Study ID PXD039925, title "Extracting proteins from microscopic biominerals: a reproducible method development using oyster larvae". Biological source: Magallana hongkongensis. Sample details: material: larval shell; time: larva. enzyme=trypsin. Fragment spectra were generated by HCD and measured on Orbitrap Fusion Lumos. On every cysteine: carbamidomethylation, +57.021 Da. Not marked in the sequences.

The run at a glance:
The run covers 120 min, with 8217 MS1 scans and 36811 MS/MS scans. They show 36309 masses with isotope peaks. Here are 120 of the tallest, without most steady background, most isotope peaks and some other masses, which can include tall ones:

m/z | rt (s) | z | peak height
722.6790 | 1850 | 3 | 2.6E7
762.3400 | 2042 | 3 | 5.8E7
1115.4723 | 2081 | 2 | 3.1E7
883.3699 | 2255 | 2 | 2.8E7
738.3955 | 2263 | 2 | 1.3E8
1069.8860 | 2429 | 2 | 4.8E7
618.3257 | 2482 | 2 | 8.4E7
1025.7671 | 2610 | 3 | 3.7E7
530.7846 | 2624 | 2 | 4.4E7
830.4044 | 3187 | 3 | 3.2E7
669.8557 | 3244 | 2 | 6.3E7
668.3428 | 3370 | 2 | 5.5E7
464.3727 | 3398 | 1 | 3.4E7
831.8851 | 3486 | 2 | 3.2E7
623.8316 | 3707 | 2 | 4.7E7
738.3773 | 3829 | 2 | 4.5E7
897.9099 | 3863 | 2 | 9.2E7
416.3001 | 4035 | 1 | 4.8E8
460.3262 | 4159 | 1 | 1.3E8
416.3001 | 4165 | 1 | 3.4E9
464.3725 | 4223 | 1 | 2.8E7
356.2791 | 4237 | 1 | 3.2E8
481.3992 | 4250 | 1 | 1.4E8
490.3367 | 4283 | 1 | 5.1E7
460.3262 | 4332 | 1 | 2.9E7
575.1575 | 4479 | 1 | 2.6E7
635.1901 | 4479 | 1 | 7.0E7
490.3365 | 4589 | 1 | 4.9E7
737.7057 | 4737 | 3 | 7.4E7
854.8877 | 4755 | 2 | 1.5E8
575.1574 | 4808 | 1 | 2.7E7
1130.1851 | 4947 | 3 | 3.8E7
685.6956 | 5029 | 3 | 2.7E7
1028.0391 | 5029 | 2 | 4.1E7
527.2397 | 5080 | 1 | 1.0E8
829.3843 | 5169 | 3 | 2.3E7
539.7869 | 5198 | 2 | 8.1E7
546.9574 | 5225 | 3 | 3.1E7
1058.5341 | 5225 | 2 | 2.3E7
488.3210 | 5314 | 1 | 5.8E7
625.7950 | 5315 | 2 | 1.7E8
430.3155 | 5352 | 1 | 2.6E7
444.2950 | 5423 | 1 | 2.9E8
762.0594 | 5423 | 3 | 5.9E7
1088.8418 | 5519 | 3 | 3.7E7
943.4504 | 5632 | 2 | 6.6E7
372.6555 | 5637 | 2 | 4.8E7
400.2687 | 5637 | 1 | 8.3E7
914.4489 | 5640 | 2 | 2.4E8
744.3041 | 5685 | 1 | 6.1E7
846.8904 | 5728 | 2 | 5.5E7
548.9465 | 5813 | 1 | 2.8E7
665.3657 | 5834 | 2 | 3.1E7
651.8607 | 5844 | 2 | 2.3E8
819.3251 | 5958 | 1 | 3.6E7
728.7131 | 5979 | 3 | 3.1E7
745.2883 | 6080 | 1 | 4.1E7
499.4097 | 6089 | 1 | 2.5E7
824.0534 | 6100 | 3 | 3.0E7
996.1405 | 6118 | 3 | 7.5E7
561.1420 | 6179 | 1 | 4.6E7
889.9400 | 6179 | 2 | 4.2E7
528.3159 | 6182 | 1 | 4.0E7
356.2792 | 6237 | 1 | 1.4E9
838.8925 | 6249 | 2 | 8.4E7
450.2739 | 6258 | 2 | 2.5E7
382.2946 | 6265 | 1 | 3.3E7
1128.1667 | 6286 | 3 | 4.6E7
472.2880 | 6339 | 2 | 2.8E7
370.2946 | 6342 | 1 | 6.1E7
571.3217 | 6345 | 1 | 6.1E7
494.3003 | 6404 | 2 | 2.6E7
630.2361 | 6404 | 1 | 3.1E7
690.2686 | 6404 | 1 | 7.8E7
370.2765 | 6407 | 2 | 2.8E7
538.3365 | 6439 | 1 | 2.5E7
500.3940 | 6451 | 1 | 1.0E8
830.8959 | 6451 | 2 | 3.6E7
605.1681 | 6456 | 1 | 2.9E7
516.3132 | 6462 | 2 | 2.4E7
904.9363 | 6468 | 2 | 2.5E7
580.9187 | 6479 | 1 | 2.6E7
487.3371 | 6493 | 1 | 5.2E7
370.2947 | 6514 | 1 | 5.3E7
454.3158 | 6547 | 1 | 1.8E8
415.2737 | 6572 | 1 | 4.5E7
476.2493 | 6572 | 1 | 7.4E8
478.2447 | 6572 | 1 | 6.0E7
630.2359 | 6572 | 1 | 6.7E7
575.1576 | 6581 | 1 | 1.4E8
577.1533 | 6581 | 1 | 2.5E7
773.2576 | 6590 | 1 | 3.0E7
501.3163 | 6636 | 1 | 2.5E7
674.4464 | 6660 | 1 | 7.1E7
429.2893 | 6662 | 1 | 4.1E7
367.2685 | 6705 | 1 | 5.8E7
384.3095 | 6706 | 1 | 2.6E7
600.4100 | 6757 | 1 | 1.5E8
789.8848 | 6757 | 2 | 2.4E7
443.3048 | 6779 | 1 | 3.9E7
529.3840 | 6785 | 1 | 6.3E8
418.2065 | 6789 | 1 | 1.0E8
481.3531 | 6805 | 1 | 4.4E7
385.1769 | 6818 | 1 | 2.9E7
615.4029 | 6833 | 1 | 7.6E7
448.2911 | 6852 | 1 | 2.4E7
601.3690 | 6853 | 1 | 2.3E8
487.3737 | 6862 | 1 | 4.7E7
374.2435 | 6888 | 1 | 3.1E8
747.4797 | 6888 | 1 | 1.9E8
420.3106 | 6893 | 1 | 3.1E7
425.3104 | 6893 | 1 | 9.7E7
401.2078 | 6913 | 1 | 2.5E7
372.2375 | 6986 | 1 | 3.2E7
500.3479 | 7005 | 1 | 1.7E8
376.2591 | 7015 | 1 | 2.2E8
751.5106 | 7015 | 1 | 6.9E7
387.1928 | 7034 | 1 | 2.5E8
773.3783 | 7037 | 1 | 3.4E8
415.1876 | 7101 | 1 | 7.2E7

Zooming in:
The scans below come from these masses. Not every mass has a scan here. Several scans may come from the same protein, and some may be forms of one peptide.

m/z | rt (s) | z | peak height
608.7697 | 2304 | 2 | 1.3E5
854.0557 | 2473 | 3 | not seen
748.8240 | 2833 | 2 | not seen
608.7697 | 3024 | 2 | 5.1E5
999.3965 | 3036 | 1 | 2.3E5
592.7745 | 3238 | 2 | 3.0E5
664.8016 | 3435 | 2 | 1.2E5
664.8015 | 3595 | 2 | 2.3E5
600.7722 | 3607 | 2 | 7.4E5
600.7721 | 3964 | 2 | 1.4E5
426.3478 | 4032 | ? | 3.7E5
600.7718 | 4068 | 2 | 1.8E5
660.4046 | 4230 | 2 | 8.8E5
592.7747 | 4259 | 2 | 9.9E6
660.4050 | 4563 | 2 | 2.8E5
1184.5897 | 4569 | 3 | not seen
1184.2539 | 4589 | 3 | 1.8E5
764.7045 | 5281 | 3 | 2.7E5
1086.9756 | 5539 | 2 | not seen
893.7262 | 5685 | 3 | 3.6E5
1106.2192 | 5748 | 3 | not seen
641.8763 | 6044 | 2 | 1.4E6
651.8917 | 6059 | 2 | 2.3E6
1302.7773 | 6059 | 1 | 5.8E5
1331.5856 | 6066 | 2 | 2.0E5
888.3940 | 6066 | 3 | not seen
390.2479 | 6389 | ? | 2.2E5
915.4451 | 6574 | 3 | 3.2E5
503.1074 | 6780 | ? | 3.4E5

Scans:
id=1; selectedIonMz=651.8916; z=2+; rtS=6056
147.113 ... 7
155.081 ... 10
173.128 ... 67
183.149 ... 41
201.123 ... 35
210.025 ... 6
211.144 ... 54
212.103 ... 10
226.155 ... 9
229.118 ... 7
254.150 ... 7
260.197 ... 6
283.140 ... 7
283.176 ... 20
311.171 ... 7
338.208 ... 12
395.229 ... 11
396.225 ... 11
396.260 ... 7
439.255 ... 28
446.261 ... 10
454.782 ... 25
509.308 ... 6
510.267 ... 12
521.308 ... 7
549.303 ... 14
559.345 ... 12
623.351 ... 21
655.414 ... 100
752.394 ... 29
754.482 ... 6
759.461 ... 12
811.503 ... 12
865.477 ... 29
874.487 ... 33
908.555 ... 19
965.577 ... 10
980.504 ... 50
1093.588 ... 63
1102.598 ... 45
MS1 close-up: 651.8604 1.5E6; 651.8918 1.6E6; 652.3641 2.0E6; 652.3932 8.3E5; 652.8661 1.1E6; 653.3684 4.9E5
Candidate: (pyro)-QILGPGVPNALLK
Chance of being right: 99%
Source protein: Uncharacterized protein (CGI_10009023, K1PI40, Magallana gigas)
Peak labels:
655.41 → y6
454.78 → y9^2+
908.56 → y9
549.30 → b6
811.50 → y8
338.21 → b3
396.23 → internal PNAL
395.23 → b4
965.58 → y10
212.10 → internal GPG
283.14 → internal PNA
311.17 → internal VPN
254.15 → internal PGV
521.31 → a6
147.11 → y1
754.48 → y7
509.31 → internal PNALL
260.20 → y2
Probably co-isolated: SLDLDSIIAEVK (2+, m/z 651.86): b2 201.12, y4 446.26, y5 559.35, y7 759.46, y8 874.49, y10 1102.60

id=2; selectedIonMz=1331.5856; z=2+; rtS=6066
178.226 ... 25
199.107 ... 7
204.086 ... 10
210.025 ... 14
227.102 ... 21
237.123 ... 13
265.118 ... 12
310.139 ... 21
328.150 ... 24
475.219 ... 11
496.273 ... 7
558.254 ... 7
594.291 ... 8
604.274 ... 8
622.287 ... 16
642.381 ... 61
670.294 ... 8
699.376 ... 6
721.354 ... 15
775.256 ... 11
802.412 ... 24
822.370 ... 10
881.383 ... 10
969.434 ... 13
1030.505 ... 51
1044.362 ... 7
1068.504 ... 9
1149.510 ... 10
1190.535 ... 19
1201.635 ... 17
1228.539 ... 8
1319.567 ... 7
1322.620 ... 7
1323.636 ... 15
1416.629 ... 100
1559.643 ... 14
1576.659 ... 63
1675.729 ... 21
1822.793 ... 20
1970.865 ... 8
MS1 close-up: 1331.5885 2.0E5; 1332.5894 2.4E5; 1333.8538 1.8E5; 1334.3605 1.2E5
Candidate: TYTPETFFVCPECPMCPGDILK
Chance of being right: 90%
Source protein: Uncharacterized protein (A0A8W8MBI4, Magallana gigas)
Peak labels:
1416.63 → y12
1576.66 → y13
642.38 → y6
1030.51 → y9
328.15 → internal TPE
802.41 → y7
1675.73 → y14
227.10 → internal PE
310.14 → internal TPE-H2O
1822.79 → y15
1190.54 → y10
622.29 → internal PETFF
721.35 → internal PETFFV
1559.64 → y13-NH3
237.12 → a2
969.43 → b8-H2O
265.12 → b2
475.22 → internal PETF
775.26 → internal PECPMC
822.37 → b7-H2O
1068.50 → b9-H2O
1228.54 → b10-H2O
496.27 → internal PGDIL
1319.57 → y11
199.11 → internal TP

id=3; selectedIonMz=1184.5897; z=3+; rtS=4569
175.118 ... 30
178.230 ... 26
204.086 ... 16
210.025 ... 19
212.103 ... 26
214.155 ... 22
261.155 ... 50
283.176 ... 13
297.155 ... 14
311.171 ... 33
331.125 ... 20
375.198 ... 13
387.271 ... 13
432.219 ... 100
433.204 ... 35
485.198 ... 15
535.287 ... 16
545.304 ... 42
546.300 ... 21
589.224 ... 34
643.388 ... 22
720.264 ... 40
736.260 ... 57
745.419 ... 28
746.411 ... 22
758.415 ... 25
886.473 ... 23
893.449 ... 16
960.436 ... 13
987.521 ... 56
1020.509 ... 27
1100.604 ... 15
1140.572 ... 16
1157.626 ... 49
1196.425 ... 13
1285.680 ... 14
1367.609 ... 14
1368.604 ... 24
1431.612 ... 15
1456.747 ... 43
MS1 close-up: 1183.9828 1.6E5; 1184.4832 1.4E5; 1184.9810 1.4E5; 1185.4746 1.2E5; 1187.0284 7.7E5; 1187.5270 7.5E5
Candidate: QIPN(deam)VPAQSGFQETPIGNDVGNQGLTQDQQLVR isolated at M+2
Chance of being right: 55%
Lower-ranked matches: QIPNVPAQSGFQETPIGN(deam)DVGNQGLTQDQQLVR isolated at M+2 (prob. 10%); QIPNVPAQ(deam)SGFQETPIGNDVGNQGLTQDQQLVR isolated at M+2 (prob. 10%); Q(deam)IPNVPAQSGFQETPIGNDVGNQGLTQDQQLVR isolated at M+2 (prob. 10%)
Source protein: Uncharacterized protein (CGI_10009023, K1PI40, Magallana gigas)
Peak labels (best match):
987.52 → y8
1157.63 → y10
1456.75 → y13
175.12 → y1
758.42 → y6
886.47 → y7
214.16 → a2
643.39 → y5
535.29 → b5-H2O
1140.57 → b11
1100.60 → y9
297.16 → internal PAQ
1285.68 → y11
387.27 → y3

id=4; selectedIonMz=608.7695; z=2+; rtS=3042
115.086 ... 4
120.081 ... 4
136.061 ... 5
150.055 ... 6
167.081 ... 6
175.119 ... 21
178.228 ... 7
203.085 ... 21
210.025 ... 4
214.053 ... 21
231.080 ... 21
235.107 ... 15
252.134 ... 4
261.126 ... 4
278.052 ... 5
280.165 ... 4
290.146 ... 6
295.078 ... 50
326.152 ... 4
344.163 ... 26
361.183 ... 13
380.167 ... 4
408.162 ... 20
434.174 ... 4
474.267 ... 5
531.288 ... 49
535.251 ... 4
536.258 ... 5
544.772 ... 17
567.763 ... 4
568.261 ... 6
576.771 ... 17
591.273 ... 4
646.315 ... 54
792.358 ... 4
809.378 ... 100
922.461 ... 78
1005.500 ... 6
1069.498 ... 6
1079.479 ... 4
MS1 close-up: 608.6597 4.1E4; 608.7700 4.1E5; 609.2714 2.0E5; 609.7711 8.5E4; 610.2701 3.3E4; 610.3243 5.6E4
Candidate: M(ox)M(ox)LYDGLADR
Chance of being right: 99%
Source protein: Uncharacterized protein (A0A8W8KXV6, Magallana gigas)
Peak labels:
809.38 → y7
922.46 → y8
646.32 → y6
295.08 → b2
531.29 → y5
344.16 → b3-CH4SO
231.08 → b2-CH4SO
175.12 → y1
408.16 → b3
576.77 → p-CH4SO^2+
361.18 → y3
1069.50 → y9
1005.50 → y9-CH4SO
290.15 → y2
474.27 → y4
535.25 → y9^2+
261.13 → internal M(ox)L
792.36 → y7-NH3
380.17 → a3

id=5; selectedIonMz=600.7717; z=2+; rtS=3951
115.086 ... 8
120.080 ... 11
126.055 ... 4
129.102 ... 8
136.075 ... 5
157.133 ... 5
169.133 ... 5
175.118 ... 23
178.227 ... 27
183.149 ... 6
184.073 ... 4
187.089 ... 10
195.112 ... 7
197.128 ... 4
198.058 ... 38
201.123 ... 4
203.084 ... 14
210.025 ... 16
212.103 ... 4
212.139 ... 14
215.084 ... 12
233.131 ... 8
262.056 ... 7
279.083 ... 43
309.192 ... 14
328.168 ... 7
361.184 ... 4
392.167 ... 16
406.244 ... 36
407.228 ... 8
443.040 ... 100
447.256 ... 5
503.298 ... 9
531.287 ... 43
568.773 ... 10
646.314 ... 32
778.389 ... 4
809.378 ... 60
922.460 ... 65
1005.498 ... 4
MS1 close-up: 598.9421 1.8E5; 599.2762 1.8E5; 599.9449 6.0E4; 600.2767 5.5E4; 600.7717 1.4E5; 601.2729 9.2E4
Relative to scan 4, the neutral mass is about 16.00 Da lighter. The peaks in common include that scan's y1, y3, y5, y6, y7 and y8. Moved by the same mass: that scan's b2 to 279.08, b3 to 392.17.
Candidate: MM(ox)LYDGLADR
Chance of being right: 75%
Lower-ranked matches: M(ox)MLYDGLADR (prob. 25%)
These differ only in where the modification sits.
Source protein: Uncharacterized protein (A0A8W8KXV6, Magallana gigas)
Peak labels (best match):
922.46 → y8
809.38 → y7
279.08 → b2
531.29 → y5
646.31 → y6
175.12 → y1
392.17 → b3
215.08 → b2-CH4SO
568.77 → p-CH4SO^2+
328.17 → b3-CH4SO
136.08 → Y immonium
361.18 → y3
1005.50 → y9-CH4SO

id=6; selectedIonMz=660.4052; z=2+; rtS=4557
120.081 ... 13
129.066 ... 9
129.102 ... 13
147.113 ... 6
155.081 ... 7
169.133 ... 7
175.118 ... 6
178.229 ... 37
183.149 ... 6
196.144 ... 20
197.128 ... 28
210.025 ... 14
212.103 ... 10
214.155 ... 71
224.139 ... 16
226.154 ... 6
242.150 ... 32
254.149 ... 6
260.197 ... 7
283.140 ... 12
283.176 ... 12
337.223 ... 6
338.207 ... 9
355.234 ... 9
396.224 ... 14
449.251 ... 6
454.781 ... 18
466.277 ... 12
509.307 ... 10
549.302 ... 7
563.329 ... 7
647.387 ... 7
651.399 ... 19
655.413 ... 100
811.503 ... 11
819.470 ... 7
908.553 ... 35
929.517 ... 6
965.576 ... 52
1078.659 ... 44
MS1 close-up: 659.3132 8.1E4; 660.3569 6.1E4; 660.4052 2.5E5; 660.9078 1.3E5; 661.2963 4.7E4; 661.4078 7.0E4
Against scan 1, this peptide measures about 17.03 Da heavier. The peaks in common include scan 1's y1, y2, y6, y8, y9, y9^2+ and y10. Moved by the same mass: that scan's b3 to 355.23.
Candidate: QILGPGVPNALLK
Chance of being right: 99%
Source protein: Uncharacterized protein (CGI_10009023, K1PI40, Magallana gigas)
Peak labels:
655.41 → y6
214.16 → a2
965.58 → y10
1078.66 → y11
908.55 → y9
242.15 → b2
197.13 → internal VP
651.40 → p-H2O^2+
454.78 → y9^2+
224.14 → b2-H2O
396.22 → internal PNAL
129.10 → y1-H2O
283.14 → internal PNA
811.50 → y8
509.31 → b5
212.10 → internal PN
355.23 → b3
338.21 → b3-NH3
169.13 → internal VP-CO
647.39 → b7-H2O
260.20 → y2
549.30 → b6-NH3
155.08 → internal GP
337.22 → b3-H2O
254.15 → internal PGV
147.11 → y1
929.52 → b10-H2O

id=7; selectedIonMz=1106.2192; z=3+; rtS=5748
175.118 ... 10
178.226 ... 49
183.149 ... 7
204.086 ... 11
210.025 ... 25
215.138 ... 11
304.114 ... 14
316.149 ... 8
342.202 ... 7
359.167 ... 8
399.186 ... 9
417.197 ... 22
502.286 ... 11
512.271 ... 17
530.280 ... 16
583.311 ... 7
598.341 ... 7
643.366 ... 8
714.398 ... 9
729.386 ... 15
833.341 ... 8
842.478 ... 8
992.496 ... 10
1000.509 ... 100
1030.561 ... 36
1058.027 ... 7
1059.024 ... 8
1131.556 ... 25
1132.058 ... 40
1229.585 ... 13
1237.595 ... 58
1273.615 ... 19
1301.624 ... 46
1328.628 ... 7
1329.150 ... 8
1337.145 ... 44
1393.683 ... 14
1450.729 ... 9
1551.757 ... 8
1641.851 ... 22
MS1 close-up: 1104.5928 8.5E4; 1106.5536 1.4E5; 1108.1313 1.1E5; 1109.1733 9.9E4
Candidate: unidentified

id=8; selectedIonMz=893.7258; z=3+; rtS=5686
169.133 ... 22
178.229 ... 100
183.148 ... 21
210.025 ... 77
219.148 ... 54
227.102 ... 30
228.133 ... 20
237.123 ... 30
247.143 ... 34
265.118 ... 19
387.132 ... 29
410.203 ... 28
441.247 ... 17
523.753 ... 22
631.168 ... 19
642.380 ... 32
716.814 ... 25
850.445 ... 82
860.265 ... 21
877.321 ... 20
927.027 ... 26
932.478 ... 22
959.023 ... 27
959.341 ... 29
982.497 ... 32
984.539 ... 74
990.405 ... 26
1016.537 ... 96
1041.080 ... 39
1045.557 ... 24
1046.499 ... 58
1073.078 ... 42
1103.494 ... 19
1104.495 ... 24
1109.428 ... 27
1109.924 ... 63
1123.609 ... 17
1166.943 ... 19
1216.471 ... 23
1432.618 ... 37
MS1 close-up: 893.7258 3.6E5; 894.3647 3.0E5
Candidate: TYTPETFFVCPECPM(ox)CPGDILK isolated at M+1
Chance of being right: 60%
Source protein: Uncharacterized protein (A0A8W8MBI4, Magallana gigas), if the peptide is right
Peak labels:
1046.50 → y9
1432.62 → y12
982.50 → y9-CH4SO
642.38 → y6
237.12 → a2
716.81 → y12^2+
523.75 → y9^2+
265.12 → b2

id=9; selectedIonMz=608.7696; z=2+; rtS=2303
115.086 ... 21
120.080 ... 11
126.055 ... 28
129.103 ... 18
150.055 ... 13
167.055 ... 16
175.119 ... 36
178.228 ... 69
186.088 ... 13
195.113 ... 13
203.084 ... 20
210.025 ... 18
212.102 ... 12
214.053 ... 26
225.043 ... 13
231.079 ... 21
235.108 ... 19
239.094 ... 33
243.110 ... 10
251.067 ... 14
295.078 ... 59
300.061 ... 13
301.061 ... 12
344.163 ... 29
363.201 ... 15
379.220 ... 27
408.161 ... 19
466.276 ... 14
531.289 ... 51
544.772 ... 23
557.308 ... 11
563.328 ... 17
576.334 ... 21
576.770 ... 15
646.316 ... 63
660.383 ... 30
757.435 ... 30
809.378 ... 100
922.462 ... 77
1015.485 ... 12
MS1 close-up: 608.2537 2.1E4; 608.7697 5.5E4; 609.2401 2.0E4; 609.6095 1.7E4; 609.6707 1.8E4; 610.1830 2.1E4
The same precursor as scan 4, but 12 min earlier. Shared peaks include scan 4's b2, b3, y1, y5, y6, y7 and y8.
Candidate: M(ox)M(ox)LYDGLADR
Chance of being right: 99%
Source protein: Uncharacterized protein (A0A8W8KXV6, Magallana gigas)
Peak labels:
809.38 → y7
922.46 → y8
646.32 → y6
295.08 → b2
531.29 → y5
175.12 → y1
344.16 → b3-CH4SO
231.08 → b2-CH4SO
408.16 → b3
576.77 → p-CH4SO^2+

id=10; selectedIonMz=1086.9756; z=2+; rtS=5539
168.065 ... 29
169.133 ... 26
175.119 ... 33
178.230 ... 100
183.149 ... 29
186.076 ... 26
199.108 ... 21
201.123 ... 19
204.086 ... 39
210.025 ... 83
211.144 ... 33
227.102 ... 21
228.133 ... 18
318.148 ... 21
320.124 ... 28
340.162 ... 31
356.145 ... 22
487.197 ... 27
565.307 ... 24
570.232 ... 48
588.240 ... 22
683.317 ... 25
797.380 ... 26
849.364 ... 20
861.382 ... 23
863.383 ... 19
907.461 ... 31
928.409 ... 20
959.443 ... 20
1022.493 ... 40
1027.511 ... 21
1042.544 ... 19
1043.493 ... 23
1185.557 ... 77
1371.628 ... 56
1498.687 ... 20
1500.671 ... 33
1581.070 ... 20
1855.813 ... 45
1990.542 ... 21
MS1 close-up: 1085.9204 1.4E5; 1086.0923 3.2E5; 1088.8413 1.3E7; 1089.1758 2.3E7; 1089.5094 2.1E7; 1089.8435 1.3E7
Candidate: LGM(ox)PEEEWYDVQDYLNR
Chance of being right: 98%
Source protein: Prohormone-4 (A0A8W8HZW8, Magallana gigas)
Peak labels:
1185.56 → y9
1371.63 → y10
1855.81 → y14
1022.49 → y8
1500.67 → y11
175.12 → y1
907.46 → y7
565.31 → y4
356.15 → internal PEE
318.15 → b3
928.41 → y14^2+

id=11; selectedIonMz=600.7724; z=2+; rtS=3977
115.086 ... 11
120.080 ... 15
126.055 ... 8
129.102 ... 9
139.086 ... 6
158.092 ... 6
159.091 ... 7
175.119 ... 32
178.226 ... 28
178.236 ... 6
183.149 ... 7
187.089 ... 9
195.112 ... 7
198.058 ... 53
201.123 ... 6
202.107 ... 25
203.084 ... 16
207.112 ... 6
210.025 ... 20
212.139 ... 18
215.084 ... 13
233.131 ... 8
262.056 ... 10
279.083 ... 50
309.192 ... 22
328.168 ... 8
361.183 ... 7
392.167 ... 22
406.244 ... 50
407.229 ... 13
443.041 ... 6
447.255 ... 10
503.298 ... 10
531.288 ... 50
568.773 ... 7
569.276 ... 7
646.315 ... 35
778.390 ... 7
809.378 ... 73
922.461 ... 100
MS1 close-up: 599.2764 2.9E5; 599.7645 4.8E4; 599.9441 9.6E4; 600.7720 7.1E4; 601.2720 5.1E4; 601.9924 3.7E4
Relative to scan 4, the neutral mass is about 15.99 Da lighter. Shared peaks include that scan's y1, y3, y5, y6, y7 and y8. Shifted by that mass: that scan's b2 to 279.08, b3 to 392.17.
Candidate: MM(ox)LYDGLADR
Chance of being right: 80%
Lower-ranked matches: M(ox)MLYDGLADR (prob. 20%)
These differ only in where the modification sits.
Source protein: Uncharacterized protein (A0A8W8KXV6, Magallana gigas)
Peak labels (best match):
922.46 → y8
809.38 → y7
531.29 → y5
279.08 → b2
646.32 → y6
175.12 → y1
392.17 → b3
215.08 → b2-CH4SO
328.17 → b3-CH4SO
569.28 → p-CH4SO^2+ M+1
361.18 → y3
568.77 → p-CH4SO^2+
158.09 → y1-NH3

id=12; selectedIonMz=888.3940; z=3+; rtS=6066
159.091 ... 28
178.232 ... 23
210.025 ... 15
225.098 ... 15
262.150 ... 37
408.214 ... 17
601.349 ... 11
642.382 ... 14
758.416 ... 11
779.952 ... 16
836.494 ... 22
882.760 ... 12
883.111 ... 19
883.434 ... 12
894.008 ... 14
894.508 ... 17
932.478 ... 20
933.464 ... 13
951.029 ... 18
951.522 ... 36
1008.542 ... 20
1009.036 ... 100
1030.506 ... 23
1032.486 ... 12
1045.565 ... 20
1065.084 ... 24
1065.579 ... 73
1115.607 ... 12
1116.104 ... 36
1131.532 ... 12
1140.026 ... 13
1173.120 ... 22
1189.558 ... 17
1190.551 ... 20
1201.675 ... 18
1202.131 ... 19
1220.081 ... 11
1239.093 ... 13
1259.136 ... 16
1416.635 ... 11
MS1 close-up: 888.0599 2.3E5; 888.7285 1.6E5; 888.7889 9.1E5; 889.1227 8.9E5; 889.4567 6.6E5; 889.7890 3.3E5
Candidate: TYTPETFFVCPECPMCPGDILK isolated at M+1
Chance of being right: 60%
Source protein: Uncharacterized protein (A0A8W8MBI4, Magallana gigas), if the peptide is right
Peak labels:
1030.51 → y9
1190.55 → y10
642.38 → y6
1140.03 → y19-H2O^2+
933.46 → y8
1416.64 → y12

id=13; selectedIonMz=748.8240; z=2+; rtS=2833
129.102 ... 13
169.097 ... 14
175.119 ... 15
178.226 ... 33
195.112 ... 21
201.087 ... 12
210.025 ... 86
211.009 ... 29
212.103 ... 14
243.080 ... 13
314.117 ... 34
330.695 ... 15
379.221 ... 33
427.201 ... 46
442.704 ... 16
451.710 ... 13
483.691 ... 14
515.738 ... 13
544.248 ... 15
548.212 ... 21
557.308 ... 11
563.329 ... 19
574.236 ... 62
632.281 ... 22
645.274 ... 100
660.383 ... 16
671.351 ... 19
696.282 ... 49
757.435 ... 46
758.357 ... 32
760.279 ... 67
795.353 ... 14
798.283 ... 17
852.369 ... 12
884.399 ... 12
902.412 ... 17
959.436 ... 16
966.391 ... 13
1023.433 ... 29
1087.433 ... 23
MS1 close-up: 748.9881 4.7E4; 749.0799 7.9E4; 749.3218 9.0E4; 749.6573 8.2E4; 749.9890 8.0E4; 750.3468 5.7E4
Candidate: unknown

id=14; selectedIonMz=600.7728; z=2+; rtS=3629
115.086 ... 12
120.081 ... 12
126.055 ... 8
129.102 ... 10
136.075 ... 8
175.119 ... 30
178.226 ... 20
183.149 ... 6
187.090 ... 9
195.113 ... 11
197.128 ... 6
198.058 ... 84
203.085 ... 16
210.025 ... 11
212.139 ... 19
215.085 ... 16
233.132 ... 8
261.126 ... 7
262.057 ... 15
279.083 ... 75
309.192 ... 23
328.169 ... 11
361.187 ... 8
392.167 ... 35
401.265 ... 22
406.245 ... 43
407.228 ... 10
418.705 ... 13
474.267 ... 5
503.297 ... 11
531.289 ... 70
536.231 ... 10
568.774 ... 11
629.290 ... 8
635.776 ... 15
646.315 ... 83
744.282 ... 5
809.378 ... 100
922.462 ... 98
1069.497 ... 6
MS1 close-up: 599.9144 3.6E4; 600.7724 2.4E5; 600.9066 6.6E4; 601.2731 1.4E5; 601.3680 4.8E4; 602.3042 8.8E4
Relative to scan 4, the neutral mass is about 15.99 Da lighter. Recurring here: scan 4's y1, y4, y5, y6, y7, y8 and y9. Moved by the same mass: scan 4's b2 to 279.08, b3 to 392.17.
Candidate: MM(ox)LYDGLADR
Chance of being right: 98%
Source protein: Uncharacterized protein (A0A8W8KXV6, Magallana gigas)
Peak labels:
809.38 → y7
922.46 → y8
646.32 → y6
279.08 → b2
531.29 → y5
392.17 → b3
175.12 → y1
215.09 → b2-CH4SO
568.77 → p-CH4SO^2+
328.17 → b3-CH4SO
233.13 → internal M(ox)L-CO
629.29 → y6-NH3
136.08 → Y immonium
261.13 → internal M(ox)L
1069.50 → y9
474.27 → y4

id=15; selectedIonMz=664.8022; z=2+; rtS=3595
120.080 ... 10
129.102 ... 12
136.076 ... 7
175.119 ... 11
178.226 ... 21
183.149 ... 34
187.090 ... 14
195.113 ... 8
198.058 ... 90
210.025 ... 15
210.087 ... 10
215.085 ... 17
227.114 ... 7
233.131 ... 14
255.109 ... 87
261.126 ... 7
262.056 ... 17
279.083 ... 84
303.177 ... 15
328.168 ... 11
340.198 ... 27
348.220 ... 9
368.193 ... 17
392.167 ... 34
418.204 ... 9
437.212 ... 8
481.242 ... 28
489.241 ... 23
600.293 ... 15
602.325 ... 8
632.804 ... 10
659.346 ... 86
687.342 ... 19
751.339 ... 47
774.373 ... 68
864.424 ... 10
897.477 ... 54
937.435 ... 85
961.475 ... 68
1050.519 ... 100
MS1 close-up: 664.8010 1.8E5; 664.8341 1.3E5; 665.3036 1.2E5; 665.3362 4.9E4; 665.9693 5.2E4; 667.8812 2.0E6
Relative to scan 14, this peptide measures about 128.06 Da heavier. The peaks in common include that scan's b2 and b3. Shifted by that mass: scan 14's y1 to 303.18 (y2 here), y4 to 602.33 (y5 here), y5 to 659.35 (y6 here), y6 to 774.37 (y7 here), y7 to 937.44 (y8 here).
Candidate: MM(ox)LYDGLADRQ
Chance of being right: 85%
Lower-ranked matches: M(ox)MLYDGLADRQ (prob. 15%)
These differ only in where the modification sits.
Source protein: Uncharacterized protein (A0A8W8KXV6, Magallana gigas)
Peak labels (best match):
1050.52 → y9
659.35 → y6
937.44 → y8
279.08 → b2
774.37 → y7
392.17 → b3
489.24 → y4
215.09 → b2-CH4SO
303.18 → y2
233.13 → internal M(ox)L-CO
328.17 → b3-CH4SO
632.80 → p-CH4SO^2+
418.20 → y3
602.33 → y5
261.13 → internal M(ox)L
136.08 → Y immonium

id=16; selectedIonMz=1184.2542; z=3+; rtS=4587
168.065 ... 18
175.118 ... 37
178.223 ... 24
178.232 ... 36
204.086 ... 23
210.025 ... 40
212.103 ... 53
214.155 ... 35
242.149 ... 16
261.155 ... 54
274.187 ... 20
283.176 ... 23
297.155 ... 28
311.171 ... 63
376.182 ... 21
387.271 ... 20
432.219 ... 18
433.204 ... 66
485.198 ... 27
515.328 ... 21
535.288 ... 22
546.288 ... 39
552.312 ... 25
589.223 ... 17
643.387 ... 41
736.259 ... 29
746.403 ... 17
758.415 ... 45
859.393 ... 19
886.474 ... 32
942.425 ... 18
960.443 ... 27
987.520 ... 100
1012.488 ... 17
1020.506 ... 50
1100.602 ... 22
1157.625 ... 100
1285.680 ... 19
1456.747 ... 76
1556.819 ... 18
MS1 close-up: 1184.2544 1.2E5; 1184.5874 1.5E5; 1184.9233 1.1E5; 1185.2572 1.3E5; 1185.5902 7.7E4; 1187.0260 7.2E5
Candidate: QIPNVPAQ(deam)SGFQETPIGNDVGNQGLTQDQQLVR isolated at M+1
Chance of being right: 45%
Lower-ranked matches: QIPNVPAQSGFQ(deam)ETPIGNDVGNQGLTQDQQLVR isolated at M+1 (prob. 40%)
Source protein: Uncharacterized protein (CGI_10009023, K1PI40, Magallana gigas)
Peak labels (best match):
1157.63 → y10
987.52 → y8
1456.75 → y13
311.17 → internal PNV
212.10 → internal PN
758.42 → y6
643.39 → y5
175.12 → y1
214.16 → a2
886.47 → y7
552.31 → b5
1100.60 → y9
535.29 → b5-NH3
515.33 → y4
274.19 → y2
387.27 → y3
1285.68 → y11
242.15 → b2

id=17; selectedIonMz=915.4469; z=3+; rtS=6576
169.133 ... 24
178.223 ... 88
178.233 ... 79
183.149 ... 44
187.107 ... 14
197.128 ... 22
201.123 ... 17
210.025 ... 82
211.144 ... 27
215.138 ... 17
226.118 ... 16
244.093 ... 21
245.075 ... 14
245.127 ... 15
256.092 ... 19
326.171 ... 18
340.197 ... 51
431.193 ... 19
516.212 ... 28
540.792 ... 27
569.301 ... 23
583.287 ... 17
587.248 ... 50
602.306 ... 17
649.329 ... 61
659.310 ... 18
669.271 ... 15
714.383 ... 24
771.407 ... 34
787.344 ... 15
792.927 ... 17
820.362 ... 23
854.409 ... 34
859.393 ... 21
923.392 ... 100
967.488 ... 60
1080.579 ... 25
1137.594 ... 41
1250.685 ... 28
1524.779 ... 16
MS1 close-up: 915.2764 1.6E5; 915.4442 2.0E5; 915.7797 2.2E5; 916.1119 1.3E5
Candidate: no peptide assigned

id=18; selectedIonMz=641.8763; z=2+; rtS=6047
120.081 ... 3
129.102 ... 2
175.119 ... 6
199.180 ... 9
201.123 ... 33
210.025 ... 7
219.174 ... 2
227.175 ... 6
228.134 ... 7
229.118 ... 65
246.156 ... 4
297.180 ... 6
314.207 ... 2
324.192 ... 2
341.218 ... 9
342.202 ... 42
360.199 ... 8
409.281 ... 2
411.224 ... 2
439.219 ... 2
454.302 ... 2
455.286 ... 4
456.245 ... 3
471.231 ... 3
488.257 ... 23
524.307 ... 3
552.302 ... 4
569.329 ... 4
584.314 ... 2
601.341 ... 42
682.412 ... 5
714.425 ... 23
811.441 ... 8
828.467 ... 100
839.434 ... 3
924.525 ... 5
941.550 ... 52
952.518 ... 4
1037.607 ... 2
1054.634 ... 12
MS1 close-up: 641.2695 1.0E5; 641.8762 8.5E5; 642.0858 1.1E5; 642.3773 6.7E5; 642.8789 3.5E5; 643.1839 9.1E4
Candidate: DLLINLLQNAR
Chance of being right: 99%
Source protein: Uncharacterized protein (CGI_10009023, K1PI40, Magallana gigas)
Peak labels:
828.47 → y7
229.12 → b2
941.55 → y8
342.20 → b3
601.34 → y5
201.12 → a2
714.43 → y6
488.26 → y4
1054.63 → y9
199.18 → internal LL-CO
341.22 → internal LIN
811.44 → y7-NH3
360.20 → y3
228.13 → internal IN
175.12 → y1
227.18 → internal LL
682.41 → b6
924.53 → y8-NH3
569.33 → b5
552.30 → b5-NH3
455.29 → b4
246.16 → y2
471.23 → y4-NH3
454.30 → internal LLIN
584.31 → y5-NH3
324.19 → b3-H2O
314.21 → a3
1037.61 → b9

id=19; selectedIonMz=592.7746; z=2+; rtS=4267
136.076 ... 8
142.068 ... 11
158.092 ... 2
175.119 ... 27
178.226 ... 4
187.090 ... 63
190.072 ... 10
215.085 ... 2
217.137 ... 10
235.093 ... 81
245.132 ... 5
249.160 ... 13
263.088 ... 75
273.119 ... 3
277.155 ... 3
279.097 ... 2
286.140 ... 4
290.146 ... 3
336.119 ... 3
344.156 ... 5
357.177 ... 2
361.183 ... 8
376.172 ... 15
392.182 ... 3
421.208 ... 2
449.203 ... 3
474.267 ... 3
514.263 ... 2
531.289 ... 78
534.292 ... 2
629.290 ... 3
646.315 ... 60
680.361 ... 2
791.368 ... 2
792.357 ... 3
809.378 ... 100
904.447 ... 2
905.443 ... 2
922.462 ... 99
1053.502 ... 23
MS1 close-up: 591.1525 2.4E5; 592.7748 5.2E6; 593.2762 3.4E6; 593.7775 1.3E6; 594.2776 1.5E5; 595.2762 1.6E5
Compared with scan 14, the neutral mass is about 16.00 Da lighter. The peaks in common include scan 14's y1, y4, y5, y6, y7 and y8. Moved by the same mass: scan 14's b2 to 263.09, b3 to 376.17, y9 to 1053.50.
Candidate: MMLYDGLADR
Chance of being right: 99%
Source protein: Uncharacterized protein (A0A8W8KXV6, Magallana gigas)
Peak labels:
809.38 → y7
922.46 → y8
235.09 → a2
531.29 → y5
263.09 → b2
646.32 → y6
175.12 → y1
1053.50 → y9
376.17 → b3
249.16 → internal LY-CO
217.14 → internal ML-CO
136.08 → Y immonium
361.18 → y3
344.16 → y3-NH3
245.13 → internal ML
286.14 → internal DGL
277.16 → internal LY
392.18 → internal LYD
273.12 → y2-NH3
474.27 → y4
792.36 → y7-NH3
629.29 → y6-NH3
290.15 → y2
336.12 → internal YDG
449.20 → internal LYDG
905.44 → y8-NH3
791.37 → y7-H2O
514.26 → y5-NH3
357.18 → internal DGLA
158.09 → y1-NH3
279.10 → internal YD
904.45 → y8-H2O

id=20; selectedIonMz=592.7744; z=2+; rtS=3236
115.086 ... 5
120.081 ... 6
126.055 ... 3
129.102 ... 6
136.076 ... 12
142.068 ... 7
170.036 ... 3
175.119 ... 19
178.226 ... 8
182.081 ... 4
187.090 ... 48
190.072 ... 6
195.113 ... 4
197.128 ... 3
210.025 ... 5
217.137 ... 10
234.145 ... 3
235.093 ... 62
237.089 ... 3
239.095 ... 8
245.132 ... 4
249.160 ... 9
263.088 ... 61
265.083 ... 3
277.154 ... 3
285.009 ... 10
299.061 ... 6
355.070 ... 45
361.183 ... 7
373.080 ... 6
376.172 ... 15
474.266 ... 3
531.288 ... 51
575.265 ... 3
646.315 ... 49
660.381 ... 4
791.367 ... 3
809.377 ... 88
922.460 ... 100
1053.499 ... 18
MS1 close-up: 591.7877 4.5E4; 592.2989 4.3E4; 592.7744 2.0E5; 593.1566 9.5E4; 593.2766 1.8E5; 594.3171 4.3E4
Same precursor as scan 19, but 17 min earlier. Recurring here: scan 19's y1, y3, y4, y5, y6, y7, y8 and y9.
Candidate: MMLYDGLADR
Chance of being right: 99%
Source protein: Uncharacterized protein (A0A8W8KXV6, Magallana gigas)
Peak labels:
922.46 → y8
809.38 → y7
235.09 → a2
263.09 → b2
531.29 → y5
646.32 → y6
175.12 → y1
1053.50 → y9
376.17 → b3
136.08 → Y immonium
217.14 → internal ML-CO
249.16 → internal LY-CO
361.18 → y3
245.13 → internal ML
474.27 → y4
277.15 → internal LY
791.37 → y7-H2O

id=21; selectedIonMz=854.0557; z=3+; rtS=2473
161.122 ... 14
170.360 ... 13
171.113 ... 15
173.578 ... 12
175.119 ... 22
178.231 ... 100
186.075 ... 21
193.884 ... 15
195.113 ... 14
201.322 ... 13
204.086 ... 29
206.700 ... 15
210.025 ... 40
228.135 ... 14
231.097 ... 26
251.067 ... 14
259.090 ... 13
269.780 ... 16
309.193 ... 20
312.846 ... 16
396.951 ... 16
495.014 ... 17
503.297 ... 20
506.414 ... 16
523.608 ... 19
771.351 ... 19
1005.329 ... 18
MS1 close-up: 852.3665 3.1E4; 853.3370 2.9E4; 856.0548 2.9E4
Candidate: no confident match

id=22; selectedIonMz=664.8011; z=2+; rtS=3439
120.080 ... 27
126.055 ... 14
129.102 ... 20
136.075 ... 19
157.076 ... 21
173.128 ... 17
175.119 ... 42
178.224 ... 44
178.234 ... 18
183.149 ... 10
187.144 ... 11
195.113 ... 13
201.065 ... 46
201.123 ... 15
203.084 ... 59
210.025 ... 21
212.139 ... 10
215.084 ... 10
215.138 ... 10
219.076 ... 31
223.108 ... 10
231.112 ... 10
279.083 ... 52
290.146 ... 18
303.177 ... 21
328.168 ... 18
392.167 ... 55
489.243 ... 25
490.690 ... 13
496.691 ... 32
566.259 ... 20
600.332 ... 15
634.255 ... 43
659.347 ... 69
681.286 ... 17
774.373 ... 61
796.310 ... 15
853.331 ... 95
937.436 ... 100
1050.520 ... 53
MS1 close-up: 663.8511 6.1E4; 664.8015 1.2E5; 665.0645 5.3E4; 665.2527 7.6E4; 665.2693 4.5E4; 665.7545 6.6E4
Same precursor as scan 15, but 3 min earlier. A modification may sit on another residue here, which would move the fragments between the two sites. The peaks in common include that scan's b2, b3, y2, y4, y6, y7, y8 and y9.
Candidate: M(ox)MLYDGLADRQ
Chance of being right: 50%
Lower-ranked matches: MM(ox)LYDGLADRQ (prob. 50%)
These differ only in where the modification sits.
Source protein: Uncharacterized protein (A0A8W8KXV6, Magallana gigas)
Peak labels (best match):
937.44 → y8
659.35 → y6
774.37 → y7
392.17 → b3
1050.52 → y9
279.08 → b2
489.24 → y4
303.18 → y2
136.08 → Y immonium
328.17 → b3-CH4SO
215.08 → b2-CH4SO

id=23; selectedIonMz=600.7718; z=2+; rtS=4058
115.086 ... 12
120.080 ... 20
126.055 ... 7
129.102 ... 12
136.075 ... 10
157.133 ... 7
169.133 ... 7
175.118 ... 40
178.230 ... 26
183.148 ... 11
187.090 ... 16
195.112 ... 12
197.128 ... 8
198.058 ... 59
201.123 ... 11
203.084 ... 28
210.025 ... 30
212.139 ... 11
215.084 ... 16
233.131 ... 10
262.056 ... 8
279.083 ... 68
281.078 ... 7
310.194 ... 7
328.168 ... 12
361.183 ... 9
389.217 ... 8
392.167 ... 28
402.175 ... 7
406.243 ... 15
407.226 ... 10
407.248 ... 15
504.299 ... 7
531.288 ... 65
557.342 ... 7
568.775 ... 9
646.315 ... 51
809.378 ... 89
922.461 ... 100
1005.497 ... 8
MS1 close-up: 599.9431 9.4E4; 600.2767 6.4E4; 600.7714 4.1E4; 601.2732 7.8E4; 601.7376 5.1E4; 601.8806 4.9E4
The same precursor as scan 14, but 7 min later. Shared peaks include scan 14's b2, b3, y1, y5, y6, y7 and y8.
Candidate: MM(ox)LYDGLADR
Chance of being right: 75%
Lower-ranked matches: M(ox)MLYDGLADR (prob. 20%)
These differ only in where the modification sits.
Source protein: Uncharacterized protein (A0A8W8KXV6, Magallana gigas)
Peak labels (best match):
922.46 → y8
809.38 → y7
279.08 → b2
531.29 → y5
646.32 → y6
175.12 → y1
392.17 → b3
215.08 → b2-CH4SO
328.17 → b3-CH4SO
136.08 → Y immonium
568.78 → p-CH4SO^2+
361.18 → y3
1005.50 → y9-CH4SO

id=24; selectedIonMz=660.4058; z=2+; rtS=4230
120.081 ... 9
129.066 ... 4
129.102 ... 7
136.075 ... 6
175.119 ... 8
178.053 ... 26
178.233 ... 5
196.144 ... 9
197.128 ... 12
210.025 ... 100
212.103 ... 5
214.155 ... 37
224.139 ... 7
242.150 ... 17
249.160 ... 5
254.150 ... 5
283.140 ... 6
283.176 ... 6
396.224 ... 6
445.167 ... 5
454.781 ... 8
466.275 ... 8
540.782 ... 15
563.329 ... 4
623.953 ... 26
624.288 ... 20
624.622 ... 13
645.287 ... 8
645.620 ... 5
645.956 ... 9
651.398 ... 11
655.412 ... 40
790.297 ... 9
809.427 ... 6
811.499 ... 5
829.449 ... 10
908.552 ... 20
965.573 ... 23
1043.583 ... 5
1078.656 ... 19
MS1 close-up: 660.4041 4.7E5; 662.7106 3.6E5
The same precursor as scan 6, but 5 min earlier. The peaks in common include that scan's b2, y6, y8, y9, y9^2+, y10 and y11.
Candidate: QILGPGVPNALLK
Chance of being right: 90%
Source protein: Uncharacterized protein (CGI_10009023, K1PI40, Magallana gigas)
Peak labels:
655.41 → y6
214.16 → a2
965.57 → y10
908.55 → y9
1078.66 → y11
242.15 → b2
651.40 → p-H2O^2+
454.78 → y9^2+
224.14 → b2-H2O
129.10 → y1-H2O
283.14 → internal PNA
396.22 → internal PNAL
1043.58 → b11-NH3
254.15 → internal PGV
212.10 → internal GPG
811.50 → y8

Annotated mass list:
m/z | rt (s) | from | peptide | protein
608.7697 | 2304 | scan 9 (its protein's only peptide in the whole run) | M(ox)M(ox)LYDGLADR | Uncharacterized protein (A0A8W8KXV6) (rests on one peptide)
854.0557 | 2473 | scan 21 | unlabelled | -
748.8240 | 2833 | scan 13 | unlabelled | -
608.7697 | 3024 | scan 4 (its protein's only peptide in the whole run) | M(ox)M(ox)LYDGLADR | Uncharacterized protein (A0A8W8KXV6) (rests on one peptide)
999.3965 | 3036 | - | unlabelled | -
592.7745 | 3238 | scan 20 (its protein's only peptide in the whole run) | MMLYDGLADR | Uncharacterized protein (A0A8W8KXV6) (rests on one peptide)
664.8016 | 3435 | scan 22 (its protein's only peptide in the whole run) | M(ox)MLYDGLADRQ (site uncertain) | Uncharacterized protein (A0A8W8KXV6) (rests on one peptide)
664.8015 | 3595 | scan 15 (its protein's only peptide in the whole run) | MM(ox)LYDGLADRQ (site uncertain) | Uncharacterized protein (A0A8W8KXV6) (rests on one peptide)
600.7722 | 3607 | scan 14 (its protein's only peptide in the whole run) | MM(ox)LYDGLADR | Uncharacterized protein (A0A8W8KXV6) (rests on one peptide)
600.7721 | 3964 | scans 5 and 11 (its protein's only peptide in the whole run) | MM(ox)LYDGLADR (site uncertain) | Uncharacterized protein (A0A8W8KXV6) (rests on one peptide)
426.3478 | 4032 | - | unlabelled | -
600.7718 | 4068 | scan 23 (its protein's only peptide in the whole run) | MM(ox)LYDGLADR (site uncertain) | Uncharacterized protein (A0A8W8KXV6) (rests on one peptide)
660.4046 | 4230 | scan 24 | QILGPGVPNALLK | Uncharacterized protein (K1PI40)
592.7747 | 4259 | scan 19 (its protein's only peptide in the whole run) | MMLYDGLADR | Uncharacterized protein (A0A8W8KXV6) (rests on one peptide)
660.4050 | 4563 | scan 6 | QILGPGVPNALLK | Uncharacterized protein (K1PI40)
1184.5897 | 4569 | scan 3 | QIPN(deam)VPAQSGFQETPIGNDVGNQGLTQDQQLVR isolated at M+2 (uncertain) | Uncharacterized protein (K1PI40)
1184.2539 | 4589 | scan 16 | QIPNVPAQ(deam)SGFQETPIGNDVGNQGLTQDQQLVR isolated at M+1 (uncertain) | Uncharacterized protein (K1PI40)
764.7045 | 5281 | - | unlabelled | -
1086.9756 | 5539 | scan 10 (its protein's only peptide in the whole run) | LGM(ox)PEEEWYDVQDYLNR | Prohormone-4 (A0A8W8HZW8) (rests on one peptide)
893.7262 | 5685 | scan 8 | TYTPETFFVCPECPM(ox)CPGDILK isolated at M+1 (uncertain) | Uncharacterized protein (A0A8W8MBI4), if the peptide is right
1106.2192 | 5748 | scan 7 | unlabelled | -
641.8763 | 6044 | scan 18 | DLLINLLQNAR | Uncharacterized protein (K1PI40)
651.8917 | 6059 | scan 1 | (pyro)-QILGPGVPNALLK | Uncharacterized protein (K1PI40)
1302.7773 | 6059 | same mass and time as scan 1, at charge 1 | (pyro)-QILGPGVPNALLK | Uncharacterized protein (K1PI40)
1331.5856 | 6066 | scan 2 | TYTPETFFVCPECPMCPGDILK | Uncharacterized protein (A0A8W8MBI4)
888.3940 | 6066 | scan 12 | TYTPETFFVCPECPMCPGDILK isolated at M+1 (uncertain) | Uncharacterized protein (A0A8W8MBI4), if the peptide is right
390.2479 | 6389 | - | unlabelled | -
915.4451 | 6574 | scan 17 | unlabelled | -
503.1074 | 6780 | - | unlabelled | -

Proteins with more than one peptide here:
- Scans 1, 3, 6, 16, 18 and 24: 3 peptides of Uncharacterized protein (CGI_10009023, K1PI40, Magallana gigas). These scans cover residues 62-94, 340-352 and 592-602 of its 863 residues.
- Scans 4, 5, 9, 11, 14, 15, 19, 20, 22 and 23: 2 peptides of Uncharacterized protein (A0A8W8KXV6, Magallana gigas). These scans cover residues 201-211 of its 213 residues.